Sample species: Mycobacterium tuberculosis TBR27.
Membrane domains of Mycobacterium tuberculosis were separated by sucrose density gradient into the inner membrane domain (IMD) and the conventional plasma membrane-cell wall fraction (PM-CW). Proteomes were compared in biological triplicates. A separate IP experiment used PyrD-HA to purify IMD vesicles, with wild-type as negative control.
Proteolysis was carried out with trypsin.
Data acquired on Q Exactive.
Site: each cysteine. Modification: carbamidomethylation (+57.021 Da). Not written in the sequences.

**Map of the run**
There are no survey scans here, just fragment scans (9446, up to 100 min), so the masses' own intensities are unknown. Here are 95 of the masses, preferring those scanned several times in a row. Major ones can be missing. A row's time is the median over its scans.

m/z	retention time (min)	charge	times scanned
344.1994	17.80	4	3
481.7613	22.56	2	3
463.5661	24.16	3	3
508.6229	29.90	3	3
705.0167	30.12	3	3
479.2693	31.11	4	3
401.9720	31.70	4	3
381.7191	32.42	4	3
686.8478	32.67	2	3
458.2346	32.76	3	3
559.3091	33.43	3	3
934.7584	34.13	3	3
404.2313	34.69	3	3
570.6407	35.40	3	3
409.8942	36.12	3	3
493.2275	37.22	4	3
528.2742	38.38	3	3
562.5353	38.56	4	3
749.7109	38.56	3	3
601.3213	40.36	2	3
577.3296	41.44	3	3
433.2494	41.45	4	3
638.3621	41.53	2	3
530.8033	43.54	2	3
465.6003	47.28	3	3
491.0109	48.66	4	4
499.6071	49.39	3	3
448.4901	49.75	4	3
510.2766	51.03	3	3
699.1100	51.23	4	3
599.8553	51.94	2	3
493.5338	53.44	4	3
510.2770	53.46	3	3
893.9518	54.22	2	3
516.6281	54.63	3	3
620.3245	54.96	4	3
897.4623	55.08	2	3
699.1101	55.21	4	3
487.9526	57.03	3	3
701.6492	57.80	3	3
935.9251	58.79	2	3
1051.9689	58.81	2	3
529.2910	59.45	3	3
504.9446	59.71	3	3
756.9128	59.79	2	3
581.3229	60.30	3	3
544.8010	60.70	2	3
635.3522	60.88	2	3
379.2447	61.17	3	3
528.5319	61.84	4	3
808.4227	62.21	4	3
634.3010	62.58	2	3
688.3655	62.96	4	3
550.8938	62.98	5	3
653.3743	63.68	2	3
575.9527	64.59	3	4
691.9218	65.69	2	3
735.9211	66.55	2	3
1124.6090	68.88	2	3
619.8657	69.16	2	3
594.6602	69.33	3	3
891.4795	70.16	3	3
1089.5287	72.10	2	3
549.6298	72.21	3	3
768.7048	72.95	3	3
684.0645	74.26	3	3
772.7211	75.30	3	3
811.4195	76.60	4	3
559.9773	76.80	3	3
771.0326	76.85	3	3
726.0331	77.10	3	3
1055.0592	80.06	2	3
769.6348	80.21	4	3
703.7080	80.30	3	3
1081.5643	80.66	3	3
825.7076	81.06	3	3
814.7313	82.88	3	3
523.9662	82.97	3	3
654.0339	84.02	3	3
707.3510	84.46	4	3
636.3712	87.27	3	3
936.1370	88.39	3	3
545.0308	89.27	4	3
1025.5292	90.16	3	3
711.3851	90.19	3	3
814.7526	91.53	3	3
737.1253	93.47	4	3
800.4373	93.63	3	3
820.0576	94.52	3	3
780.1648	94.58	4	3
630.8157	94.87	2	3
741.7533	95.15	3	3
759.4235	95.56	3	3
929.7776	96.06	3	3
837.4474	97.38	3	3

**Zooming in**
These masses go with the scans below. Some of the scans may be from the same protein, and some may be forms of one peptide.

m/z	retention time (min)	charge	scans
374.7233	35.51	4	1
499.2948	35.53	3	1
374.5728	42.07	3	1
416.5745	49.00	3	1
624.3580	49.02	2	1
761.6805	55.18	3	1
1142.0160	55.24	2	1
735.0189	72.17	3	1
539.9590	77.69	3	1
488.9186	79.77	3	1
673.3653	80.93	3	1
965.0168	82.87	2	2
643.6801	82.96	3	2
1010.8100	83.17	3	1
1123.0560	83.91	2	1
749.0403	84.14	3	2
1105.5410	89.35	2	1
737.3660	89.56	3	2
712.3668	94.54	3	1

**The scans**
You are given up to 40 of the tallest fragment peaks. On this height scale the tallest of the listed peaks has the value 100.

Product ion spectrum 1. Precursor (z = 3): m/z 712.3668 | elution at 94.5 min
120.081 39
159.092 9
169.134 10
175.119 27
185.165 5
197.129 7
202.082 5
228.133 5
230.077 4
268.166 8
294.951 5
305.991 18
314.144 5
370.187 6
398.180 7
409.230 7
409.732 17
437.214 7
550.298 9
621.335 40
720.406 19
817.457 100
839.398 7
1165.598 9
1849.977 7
Candidate sequences:
  GATWVDGGLLSNFPVALFDR, 0.90
Annotation:
mz,ion
120.081,F immonium
159.092,W immonium
169.134,int(PV-CO)
175.119,y_1
197.129,int(PV)
202.082,int(SN)
228.133,int(GGL)
230.077,int(DGG)
268.166,int(PVA)
398.180,b_4-H2O
409.230,y_7 2+
437.214,y_3
550.298,y_4
621.335,y_5
720.406,y_6
817.457,y_7
839.398,b_9-H2O
1165.598,y_10

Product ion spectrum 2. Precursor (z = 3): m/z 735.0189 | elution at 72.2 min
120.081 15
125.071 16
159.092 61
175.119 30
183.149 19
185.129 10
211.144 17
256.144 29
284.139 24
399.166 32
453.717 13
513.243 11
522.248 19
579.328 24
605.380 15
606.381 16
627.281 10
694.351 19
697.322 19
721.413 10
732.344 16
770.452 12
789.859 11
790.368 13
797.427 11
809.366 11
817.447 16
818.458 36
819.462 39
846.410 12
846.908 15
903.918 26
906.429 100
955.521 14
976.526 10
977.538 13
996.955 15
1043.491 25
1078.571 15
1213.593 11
Candidate sequences:
  IPWDLDSYGIHPDDFSVAR, 0.99
Annotation:
mz,ion
120.081,F immonium
159.092,W immonium
175.119,y_1
183.149,a_2
211.144,b_2
256.144,int(PW-CO)
284.139,int(PW)
399.166,int(PWD)
453.717,y_8 2+
513.243,y_9-H2O 2+
522.248,y_9 2+
579.328,y_5
627.281,int(PWDLD)
694.351,y_6
697.322,y_18 3+
732.344,y_13 2+
789.859,y_14 2+
790.368,y_14 2+ iso1
809.366,y_7
846.410,y_15 2+
846.908,y_15 2+ iso1
903.918,y_16 2+
906.429,y_8
996.955,y_17 2+
1043.491,y_9
1213.593,y_11

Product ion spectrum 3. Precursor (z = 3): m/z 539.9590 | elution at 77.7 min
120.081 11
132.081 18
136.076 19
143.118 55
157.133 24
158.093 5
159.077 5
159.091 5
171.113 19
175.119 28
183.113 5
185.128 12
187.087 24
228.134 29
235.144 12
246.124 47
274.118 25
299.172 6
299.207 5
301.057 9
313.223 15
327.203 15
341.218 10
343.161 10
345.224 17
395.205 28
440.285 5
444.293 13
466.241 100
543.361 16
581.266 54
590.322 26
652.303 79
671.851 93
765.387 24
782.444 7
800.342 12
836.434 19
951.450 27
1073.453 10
Candidate sequences:
  GIGLVGAVDALADAGYR, 0.99
Annotation:
mz,ion
136.076,Y immonium
143.118,a_2
157.133,int(AL-CO)
158.093,y_1-NH3
171.113,b_2
175.119,y_1
185.128,int(AL)
228.134,b_3
313.223,a_4
327.203,int(GLVG)
341.218,b_4
343.161,int(GAVD)
395.205,y_3
440.285,b_5
466.241,y_4
581.266,y_5
652.303,y_6
765.387,y_7
782.444,b_9
836.434,y_8
951.450,y_9

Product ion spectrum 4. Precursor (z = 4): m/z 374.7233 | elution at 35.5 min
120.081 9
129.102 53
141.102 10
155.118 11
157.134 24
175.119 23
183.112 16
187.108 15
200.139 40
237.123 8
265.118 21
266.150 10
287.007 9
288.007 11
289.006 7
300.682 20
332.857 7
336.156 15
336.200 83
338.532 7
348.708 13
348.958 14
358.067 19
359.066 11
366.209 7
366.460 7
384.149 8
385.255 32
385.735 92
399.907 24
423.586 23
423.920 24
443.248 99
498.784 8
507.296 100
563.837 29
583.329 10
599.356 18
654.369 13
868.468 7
Candidate sequences:
  NLAAIKDVAARPTR, 0.99
Annotation:
mz,ion
175.119,y_1
200.139,a_2
300.682,y_5 2+
336.200,y_6 2+
338.532,y_9 3+
385.735,y_7 2+
399.907,y_11 3+
423.586,y_12 3+
423.920,y_12 3+ iso1
443.248,y_8 2+
498.784,y_9-NH3 2+
507.296,y_9 2+
563.837,y_10 2+
583.329,y_5-NH3
599.356,y_11 2+
654.369,y_6-NH3
868.468,y_8-NH3

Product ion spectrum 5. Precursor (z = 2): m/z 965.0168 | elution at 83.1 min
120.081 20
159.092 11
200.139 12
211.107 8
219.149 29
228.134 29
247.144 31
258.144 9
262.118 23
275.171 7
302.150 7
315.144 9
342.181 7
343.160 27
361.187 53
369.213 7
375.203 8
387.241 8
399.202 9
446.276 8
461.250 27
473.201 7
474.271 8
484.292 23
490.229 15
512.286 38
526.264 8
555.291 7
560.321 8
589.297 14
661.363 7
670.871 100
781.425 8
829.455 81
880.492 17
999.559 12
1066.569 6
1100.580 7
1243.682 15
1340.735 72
Candidate sequences:
  VFNLDPPFGIPATVWQK, 0.99
Annotation:
mz,ion
120.081,F immonium
159.092,W immonium
200.139,int(NL-CO)
219.149,a_2
228.134,int(NL)
247.144,b_2
258.144,y_2-NH3
262.118,int(FN)
275.171,y_2
302.150,int(PFG)
315.144,int(WQ)
342.181,int(PPF)
343.160,int(NLD)
361.187,b_3
369.213,int(PATV)
375.203,int(FNL)
399.202,int(PPFG)
446.276,a_4
461.250,y_3
474.271,b_4
490.229,int(FNLD)
512.286,int(PPFGI)
555.291,int(PATVW)
560.321,y_4
589.297,b_5
661.363,y_5
670.871,y_12 2+
829.455,y_7
999.559,y_9
1100.580,b_10
1243.682,y_11
1340.735,y_12

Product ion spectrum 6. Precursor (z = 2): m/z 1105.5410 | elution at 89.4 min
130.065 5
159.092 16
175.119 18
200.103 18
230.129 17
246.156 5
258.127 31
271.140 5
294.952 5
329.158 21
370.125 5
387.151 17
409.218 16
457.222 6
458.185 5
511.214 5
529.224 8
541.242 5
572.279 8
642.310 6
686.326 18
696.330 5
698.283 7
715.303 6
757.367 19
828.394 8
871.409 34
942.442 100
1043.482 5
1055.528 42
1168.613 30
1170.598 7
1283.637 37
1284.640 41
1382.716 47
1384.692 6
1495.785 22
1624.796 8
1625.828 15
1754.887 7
Candidate sequences:
  WAAQEEIVDLIANANYYAR, 0.90
Annotation:
mz,ion
159.092,W immonium
175.119,y_1
200.103,int(AQ)
230.129,a_2
246.156,y_2
258.127,b_2
271.140,int(AAQ)
329.158,b_3
387.151,int(QEE)
409.218,y_3
457.222,b_4
458.185,int(AQEE)
572.279,y_4
642.310,y_11 2+
686.326,y_5
698.283,b_6-NH3
715.303,b_6
757.367,y_6
828.394,b_7
871.409,y_7
942.442,y_8
1055.528,y_9
1168.613,y_10
1283.637,y_11
1284.640,y_11 iso1
1382.716,y_12
1495.785,y_13

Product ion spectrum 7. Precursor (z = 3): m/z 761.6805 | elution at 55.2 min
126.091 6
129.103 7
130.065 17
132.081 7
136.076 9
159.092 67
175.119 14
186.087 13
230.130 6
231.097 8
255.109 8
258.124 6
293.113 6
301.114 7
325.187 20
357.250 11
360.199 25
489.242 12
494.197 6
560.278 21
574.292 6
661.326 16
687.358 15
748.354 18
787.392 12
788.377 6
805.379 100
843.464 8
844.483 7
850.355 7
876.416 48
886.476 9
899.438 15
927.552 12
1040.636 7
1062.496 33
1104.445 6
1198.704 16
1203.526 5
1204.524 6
Candidate sequences:
  ANDTDYGLNASVWAGSTAEGQR, 0.99
Annotation:
mz,ion
136.076,Y immonium
159.092,W immonium
175.119,y_1
186.087,b_2
230.130,int(WA-CO)
258.124,int(WA)
301.114,b_3
360.199,y_3
489.242,y_4
560.278,y_5
661.326,y_6
748.354,y_7
805.379,y_8
850.355,b_8
876.416,y_9
1062.496,y_10
1203.526,b_12-H2O
1204.524,b_12-H2O iso1

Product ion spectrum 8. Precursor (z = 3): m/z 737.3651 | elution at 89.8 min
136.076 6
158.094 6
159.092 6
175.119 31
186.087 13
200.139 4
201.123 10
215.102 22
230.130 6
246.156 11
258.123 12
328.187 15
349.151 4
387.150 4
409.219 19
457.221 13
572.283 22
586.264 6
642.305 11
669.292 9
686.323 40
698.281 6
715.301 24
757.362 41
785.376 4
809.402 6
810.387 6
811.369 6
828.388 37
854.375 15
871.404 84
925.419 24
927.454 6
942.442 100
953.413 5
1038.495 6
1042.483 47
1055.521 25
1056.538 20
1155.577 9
The same neutral mass as scan 6, in a different charge state and at about the same time. The peaks in common include scan 6's y_2, y_3, y_4, y_5, y_6, y_7, y_8 and y_9.
Candidate sequences:
  WAAQEEIVDLIANANYYAR, 0.99
Annotation:
mz,ion
136.076,Y immonium
158.094,y_1-NH3
159.092,W immonium
175.119,y_1
186.087,int(AN)
215.102,int(VD)
230.130,a_2
246.156,y_2
258.123,b_2
328.187,int(IVD)
349.151,int(ANY)
387.150,int(QEE)
409.219,y_3
457.221,b_4
572.283,y_4
586.264,b_5
669.292,y_5-NH3
686.323,y_5
698.281,b_6-NH3
715.301,b_6
757.362,y_6
811.369,b_7-NH3
828.388,b_7
854.375,y_7-NH3
871.404,y_7
925.419,y_8-NH3
927.454,b_8
942.442,y_8
1038.495,y_9-NH3
1042.483,b_9
1055.521,y_9
1056.538,y_9 iso1
1155.577,b_10

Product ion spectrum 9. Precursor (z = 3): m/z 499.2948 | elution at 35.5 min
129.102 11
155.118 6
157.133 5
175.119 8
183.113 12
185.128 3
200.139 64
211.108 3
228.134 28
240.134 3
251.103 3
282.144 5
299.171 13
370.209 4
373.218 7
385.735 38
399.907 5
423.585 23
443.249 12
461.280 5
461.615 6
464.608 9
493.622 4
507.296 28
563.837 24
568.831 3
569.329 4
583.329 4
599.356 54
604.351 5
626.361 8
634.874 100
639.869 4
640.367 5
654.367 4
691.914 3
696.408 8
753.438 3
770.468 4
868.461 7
Same neutral mass as scan 4, at another charge and at about the same time. Shared peaks include that scan's y_1, y_7 2+, y_8 2+, y_9 2+, y_10 2+, y_11 2+, y_11 3+ and y_12 3+.
Candidate sequences:
  NLAAIKDVAARPTR, 0.99
Annotation:
mz,ion
157.133,int(LA-CO)
175.119,y_1
185.128,int(LA)
200.139,a_2
211.108,b_2-NH3
228.134,b_2
282.144,b_3-NH3
299.171,b_3
370.209,b_4
373.218,y_3
385.735,y_7 2+
399.907,y_11 3+
423.585,y_12 3+
443.249,y_8 2+
461.280,y_13 3+
461.615,y_13 3+ iso1
493.622,prec-NH3 3+
507.296,y_9 2+
563.837,y_10 2+
583.329,y_5-NH3
599.356,y_11 2+
626.361,y_12-NH3 2+
634.874,y_12 2+
654.367,y_6-NH3
753.438,y_7-NH3
770.468,y_7
868.461,y_8-NH3

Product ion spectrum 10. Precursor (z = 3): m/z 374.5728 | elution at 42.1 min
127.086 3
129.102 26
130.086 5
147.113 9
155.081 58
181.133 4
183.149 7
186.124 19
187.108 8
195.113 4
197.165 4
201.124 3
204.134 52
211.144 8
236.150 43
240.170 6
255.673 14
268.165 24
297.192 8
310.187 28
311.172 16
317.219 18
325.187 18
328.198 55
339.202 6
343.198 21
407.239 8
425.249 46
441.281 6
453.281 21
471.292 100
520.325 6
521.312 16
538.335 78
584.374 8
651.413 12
Candidate sequences:
  KAQPLLPGIGK, 0.99
Annotation:
mz,ion
127.086,int(PG-CO)
129.102,y_1-H2O
130.086,y_1-NH3
147.113,y_1
155.081,int(PG)
183.149,int(PL-CO)
186.124,y_2-H2O
187.108,y_2-NH3
204.134,y_2
211.144,int(PL)
236.150,y_5 2+
268.165,int(LPG)
310.187,b_3-H2O
311.172,b_3-NH3
317.219,y_3
325.187,int(PGIG)
328.198,b_3
339.202,int(QPL)
407.239,b_4-H2O
425.249,b_4
471.292,y_5
520.325,b_5-H2O
521.312,b_5-NH3
538.335,b_5
584.374,y_6
651.413,b_6

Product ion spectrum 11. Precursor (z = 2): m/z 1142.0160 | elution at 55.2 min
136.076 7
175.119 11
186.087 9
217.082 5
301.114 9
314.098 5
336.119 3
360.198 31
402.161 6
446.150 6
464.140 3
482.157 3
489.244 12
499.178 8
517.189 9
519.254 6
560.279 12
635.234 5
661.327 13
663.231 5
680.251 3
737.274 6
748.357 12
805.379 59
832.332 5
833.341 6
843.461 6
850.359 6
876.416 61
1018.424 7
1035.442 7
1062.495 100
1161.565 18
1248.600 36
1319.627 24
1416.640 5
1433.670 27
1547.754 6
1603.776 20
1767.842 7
Same neutral mass as scan 7, in a different charge state and at about the same time. The peaks in common include that scan's y_3, y_4, y_5, y_6, y_7, y_8, y_9 and y_10.
Candidate sequences:
  ANDTDYGLNASVWAGSTAEGQR, 0.99
Annotation:
mz,ion
136.076,Y immonium
175.119,y_1
186.087,b_2
217.082,int(DT)
301.114,b_3
336.119,int(DYG)
360.198,y_3
402.161,b_4
446.150,int(NDTD)
489.244,y_4
499.178,b_5-H2O
517.189,b_5
560.279,y_5
661.327,y_6
663.231,b_6-NH3
680.251,b_6
737.274,b_7
748.357,y_7
805.379,y_8
850.359,b_8
876.416,y_9
1035.442,b_10
1062.495,y_10
1161.565,y_11
1248.600,y_12
1319.627,y_13
1416.640,y_14-NH3
1433.670,y_14
1603.776,y_16

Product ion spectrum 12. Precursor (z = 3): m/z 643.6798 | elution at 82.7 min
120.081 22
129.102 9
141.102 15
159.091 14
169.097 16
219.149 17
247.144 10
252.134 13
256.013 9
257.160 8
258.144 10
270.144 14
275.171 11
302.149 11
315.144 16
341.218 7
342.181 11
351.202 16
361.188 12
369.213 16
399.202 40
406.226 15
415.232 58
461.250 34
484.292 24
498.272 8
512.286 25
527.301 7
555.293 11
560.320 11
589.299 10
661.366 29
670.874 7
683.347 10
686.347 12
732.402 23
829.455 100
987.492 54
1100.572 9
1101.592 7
Same neutral mass as scan 5, at another charge and at about the same time. Shared peaks include that scan's b_5, b_10, y_2, y_3, y_4, y_5, y_7 and y_12 2+.
Candidate sequences:
  VFNLDPPFGIPATVWQK, 0.99
Annotation:
mz,ion
120.081,F immonium
129.102,y_1-H2O
141.102,int(PA-CO)
159.091,W immonium
169.097,int(PA)
219.149,a_2
247.144,b_2
252.134,int(PAT-H2O)
257.160,y_2-H2O
258.144,y_2-NH3
270.144,int(PAT)
275.171,y_2
302.149,int(PFG)
315.144,int(WQ)
342.181,int(PPF)
361.188,b_3
369.213,int(PATV)
399.202,int(PPFG)
406.226,y_7-H2O 2+
415.232,y_7 2+
461.250,y_3
512.286,int(PPFGI)
555.293,int(PATVW)
560.320,y_4
589.299,b_5
661.366,y_5
670.874,y_12 2+
683.347,int(PATVWQ)
686.347,b_6
732.402,y_6
829.455,y_7
987.492,b_9
1100.572,b_10
1101.592,b_10 iso1

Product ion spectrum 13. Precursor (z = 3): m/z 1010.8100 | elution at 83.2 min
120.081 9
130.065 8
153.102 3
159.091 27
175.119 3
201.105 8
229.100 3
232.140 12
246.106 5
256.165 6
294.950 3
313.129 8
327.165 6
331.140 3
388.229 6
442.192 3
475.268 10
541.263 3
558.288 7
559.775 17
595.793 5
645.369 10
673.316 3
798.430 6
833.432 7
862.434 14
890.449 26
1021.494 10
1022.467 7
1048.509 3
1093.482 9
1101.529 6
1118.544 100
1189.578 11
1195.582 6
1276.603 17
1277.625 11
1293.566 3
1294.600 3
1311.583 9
Candidate sequences:
  SGTVNVDEGYAFAWGSLSAPMGGMGLSGVGR, 0.99
Annotation:
mz,ion
120.081,F immonium
159.091,W immonium
175.119,y_1
201.105,int(PM-CO)
229.100,int(PM)
232.140,y_2
246.106,b_3
313.129,int(WGS-H2O)
327.165,b_4-H2O
331.140,int(WGS)
388.229,y_4
442.192,b_5-NH3
475.268,y_5
541.263,b_6-NH3
558.288,b_6
559.775,y_12 2+
645.369,y_7
673.316,b_7
833.432,y_9
890.449,y_10
1021.494,y_11
1093.482,b_11
1101.529,y_12-NH3
1118.544,y_12
1189.578,y_13
1276.603,y_14
1277.625,y_14 iso1
1293.566,b_13-H2O
1311.583,b_13

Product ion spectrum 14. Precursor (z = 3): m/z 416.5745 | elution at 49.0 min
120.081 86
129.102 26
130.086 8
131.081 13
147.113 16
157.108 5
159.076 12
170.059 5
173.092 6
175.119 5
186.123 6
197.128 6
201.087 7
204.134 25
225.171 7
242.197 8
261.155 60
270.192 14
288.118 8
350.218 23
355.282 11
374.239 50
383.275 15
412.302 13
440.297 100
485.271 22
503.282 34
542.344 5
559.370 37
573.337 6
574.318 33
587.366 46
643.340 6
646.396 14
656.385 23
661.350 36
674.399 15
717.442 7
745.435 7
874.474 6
Candidate sequences:
  RLIGFSAELGGK, 0.99
Annotation:
mz,ion
120.081,F immonium
129.102,y_1-H2O
130.086,y_1-NH3
131.081,y_3 2+
147.113,y_1
159.076,int(SA)
173.092,int(AE-CO)
186.123,y_2-H2O
201.087,int(AE)
204.134,y_2
242.197,a_2
261.155,y_3
270.192,b_2
288.118,int(SAE)
355.282,a_3
374.239,y_4
383.275,b_3
412.302,a_4
440.297,b_4
485.271,y_5-H2O
503.282,y_5
559.370,a_5
574.318,y_6
587.366,b_5
643.340,y_7-H2O
646.396,a_6
656.385,b_6-H2O
661.350,y_7
674.399,b_6
717.442,a_7
745.435,b_7
874.474,b_8

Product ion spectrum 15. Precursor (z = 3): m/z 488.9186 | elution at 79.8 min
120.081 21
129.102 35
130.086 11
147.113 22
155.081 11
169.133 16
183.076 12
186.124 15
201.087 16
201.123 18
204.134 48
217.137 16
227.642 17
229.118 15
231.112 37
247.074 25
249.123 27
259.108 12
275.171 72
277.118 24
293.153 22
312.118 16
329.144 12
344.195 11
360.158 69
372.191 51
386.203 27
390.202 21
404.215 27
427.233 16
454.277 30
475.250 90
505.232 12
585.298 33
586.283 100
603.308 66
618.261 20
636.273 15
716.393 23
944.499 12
Candidate sequences:
  EFLMDLLQAEAGK, 0.99
Annotation:
mz,ion
120.081,F immonium
129.102,y_1-H2O
130.086,y_1-NH3
147.113,y_1
183.076,int(AE-H2O)
186.124,y_2-H2O
201.087,int(AE)
201.123,int(DL-CO)
204.134,y_2
229.118,int(DL)
247.074,int(MD)
249.123,a_2
259.108,b_2-H2O
275.171,y_3
277.118,b_2
293.153,y_6-H2O 2+
329.144,int(QAE)
360.158,int(LMD)
372.191,b_3-H2O
386.203,y_4-H2O
390.202,b_3
404.215,y_4
475.250,y_5
585.298,y_6-H2O
586.283,y_6-NH3
603.308,y_6
618.261,b_5-H2O
636.273,b_5
716.393,y_7
944.499,y_9

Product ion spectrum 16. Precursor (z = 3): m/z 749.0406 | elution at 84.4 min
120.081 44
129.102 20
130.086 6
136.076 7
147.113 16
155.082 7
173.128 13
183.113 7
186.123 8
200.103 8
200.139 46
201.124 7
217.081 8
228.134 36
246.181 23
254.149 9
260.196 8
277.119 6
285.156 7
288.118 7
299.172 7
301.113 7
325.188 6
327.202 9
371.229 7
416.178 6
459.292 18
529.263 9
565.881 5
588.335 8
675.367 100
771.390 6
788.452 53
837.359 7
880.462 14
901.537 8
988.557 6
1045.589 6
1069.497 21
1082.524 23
Candidate sequences:
  LGTAYDFSVDMGSLISEAQLK, 0.99
Annotation:
mz,ion
120.081,F immonium
129.102,y_1-H2O
130.086,y_1-NH3
136.076,Y immonium
147.113,y_1
173.128,int(SL-CO)
183.113,int(SL-H2O)
200.103,int(AQ)
201.124,int(SL)
217.081,int(SE)
254.149,b_3-H2O
260.196,y_2
288.118,int(SEA)
325.188,b_4-H2O
371.229,y_3-NH3
416.178,int(SEAQ)
459.292,y_4
588.335,y_5
675.367,y_6
788.452,y_7
901.537,y_8
988.557,y_9
1045.589,y_10

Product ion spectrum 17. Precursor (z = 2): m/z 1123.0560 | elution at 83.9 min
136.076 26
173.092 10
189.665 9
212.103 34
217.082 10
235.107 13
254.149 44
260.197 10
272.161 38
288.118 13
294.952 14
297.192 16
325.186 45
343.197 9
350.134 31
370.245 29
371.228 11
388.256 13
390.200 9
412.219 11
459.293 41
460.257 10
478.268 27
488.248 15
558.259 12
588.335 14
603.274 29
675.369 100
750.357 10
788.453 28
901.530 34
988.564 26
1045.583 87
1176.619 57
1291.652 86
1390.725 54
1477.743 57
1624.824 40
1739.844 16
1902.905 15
The same neutral mass as scan 16, in a different charge state and at about the same time. Shared peaks include that scan's y_2, y_4, y_5, y_6, y_7, y_8, y_9 and y_10.
Candidate sequences:
  LGTAYDFSVDMGSLISEAQLK, 0.99
Annotation:
mz,ion
136.076,Y immonium
173.092,int(TA)
217.082,int(SE)
235.107,int(AY)
254.149,b_3-H2O
260.197,y_2
272.161,b_3
288.118,int(SEA)
325.186,b_4-H2O
343.197,b_4
350.134,int(AYD)
370.245,y_3-H2O
371.228,y_3-NH3
388.256,y_3
459.293,y_4
488.248,b_5-H2O
588.335,y_5
603.274,b_6-H2O
675.369,y_6
750.357,b_7-H2O
788.453,y_7
901.530,y_8
988.564,y_9
1045.583,y_10
1176.619,y_11
1291.652,y_12
1390.725,y_13
1477.743,y_14
1624.824,y_15
1739.844,y_16
1902.905,y_17

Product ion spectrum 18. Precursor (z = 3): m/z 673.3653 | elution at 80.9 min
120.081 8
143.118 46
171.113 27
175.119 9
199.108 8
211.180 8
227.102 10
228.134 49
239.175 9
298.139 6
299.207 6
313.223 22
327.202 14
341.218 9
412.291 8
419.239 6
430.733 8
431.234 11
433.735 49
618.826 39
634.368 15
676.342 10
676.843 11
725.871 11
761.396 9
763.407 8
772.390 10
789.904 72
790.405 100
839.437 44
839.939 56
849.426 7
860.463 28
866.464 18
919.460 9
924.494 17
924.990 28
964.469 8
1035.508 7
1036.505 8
Against scan 3, this peptide measures about 400.22 Da heavier. The peaks in common include scan 3's b_2, b_3, b_4 and y_1. Moved by the same mass: that scan's y_4 to 866.464 (y_7 here).
Candidate sequences:
  GIGLVGAVDALADAGYRFPR, 0.99
Annotation:
mz,ion
120.081,F immonium
143.118,a_2
171.113,b_2
175.119,y_1
228.134,b_3
313.223,a_4
327.202,int(GLVG)
341.218,b_4
419.239,y_3
433.735,y_7 2+
618.826,y_11 2+
676.342,y_12 2+
676.843,y_12 2+ iso1
725.871,y_13 2+
761.396,y_14 2+
789.904,y_15 2+
790.405,y_15 2+ iso1
839.437,y_16 2+
839.939,y_16 2+ iso1
849.426,y_7-NH3
866.464,y_7
924.494,y_18 2+
924.990,y_18 2+ iso1
964.469,y_8-NH3
1035.508,y_9-NH3
1036.505,y_9-NH3 iso1

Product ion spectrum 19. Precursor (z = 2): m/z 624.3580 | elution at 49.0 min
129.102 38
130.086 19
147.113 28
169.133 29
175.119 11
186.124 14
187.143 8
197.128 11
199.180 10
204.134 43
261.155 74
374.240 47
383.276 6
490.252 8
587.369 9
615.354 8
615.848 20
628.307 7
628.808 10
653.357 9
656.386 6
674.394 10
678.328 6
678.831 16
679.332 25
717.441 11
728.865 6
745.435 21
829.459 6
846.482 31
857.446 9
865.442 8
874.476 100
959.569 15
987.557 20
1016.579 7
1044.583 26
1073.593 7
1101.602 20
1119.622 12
Same neutral mass as scan 14, at another charge and at about the same time. Recurring here: scan 14's b_5, b_6, b_7, b_8, y_1, y_2, y_3 and y_4.
Candidate sequences:
  RLIGFSAELGGK, 0.99
Annotation:
mz,ion
129.102,y_1-H2O
130.086,y_1-NH3
147.113,y_1
186.124,y_2-H2O
204.134,y_2
261.155,y_3
374.240,y_4
383.276,b_3
587.369,b_5
615.354,prec-H2O 2+
615.848,prec-NH3 2+
656.386,b_6-H2O
674.394,b_6
717.441,a_7
745.435,b_7
846.482,a_8
857.446,b_8-NH3
865.442,y_9
874.476,b_8
959.569,a_9
987.557,b_9
1016.579,a_10
1044.583,b_10
1073.593,y_11-H2O
1101.602,b_11

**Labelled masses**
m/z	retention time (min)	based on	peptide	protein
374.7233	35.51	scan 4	NLAAIKDVAARPTR	gabD2
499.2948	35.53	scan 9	NLAAIKDVAARPTR	gabD2
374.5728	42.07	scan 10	KAQPLLPGIGK	gabD2
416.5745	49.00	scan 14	RLIGFSAELGGK	gabD2
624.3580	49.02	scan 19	RLIGFSAELGGK	gabD2
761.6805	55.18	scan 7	ANDTDYGLNASVWAGSTAEGQR	gabD2
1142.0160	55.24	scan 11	ANDTDYGLNASVWAGSTAEGQR	gabD2
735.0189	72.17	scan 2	IPWDLDSYGIHPDDFSVAR	Transmembrane protein (A0A654U2T0)
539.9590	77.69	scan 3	GIGLVGAVDALADAGYR	Transmembrane protein (A0A654U2T0)
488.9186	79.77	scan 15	EFLMDLLQAEAGK	gabD2
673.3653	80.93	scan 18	GIGLVGAVDALADAGYRFPR	Transmembrane protein (A0A654U2T0)
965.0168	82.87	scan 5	VFNLDPPFGIPATVWQK	gabD2
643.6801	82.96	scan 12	VFNLDPPFGIPATVWQK	gabD2
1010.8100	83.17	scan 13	SGTVNVDEGYAFAWGSLSAPMGGMGLSGVGR	gabD2
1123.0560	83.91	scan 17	LGTAYDFSVDMGSLISEAQLK	gabD2
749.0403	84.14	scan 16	LGTAYDFSVDMGSLISEAQLK	gabD2
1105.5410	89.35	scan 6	WAAQEEIVDLIANANYYAR	gabD2
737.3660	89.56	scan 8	WAAQEEIVDLIANANYYAR	gabD2
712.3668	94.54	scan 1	GATWVDGGLLSNFPVALFDR	Transmembrane protein (A0A654U2T0)

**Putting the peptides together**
- Scans 1, 2, 3 and 18: 4 peptides of Transmembrane protein (ERS007657_02657, A0A654U2T0). These scans cover residues 20-39, 155-173 and 192-211 of its 324 residues.
- Scans 4, 5, 6, 7, 8, 9, 10, 11, 12, 13, 14, 15, 16, 17 and 19: 9 peptides of Putative succinate-semialdehyde dehydrogenase [NADP(+)] 2 (gabD2, P9WNX7). These scans cover residues 14-27, 87-99, 102-120, 130-140, 247-258, 317-337, 407-428, 435-465 and 486-502 of its 518 residues.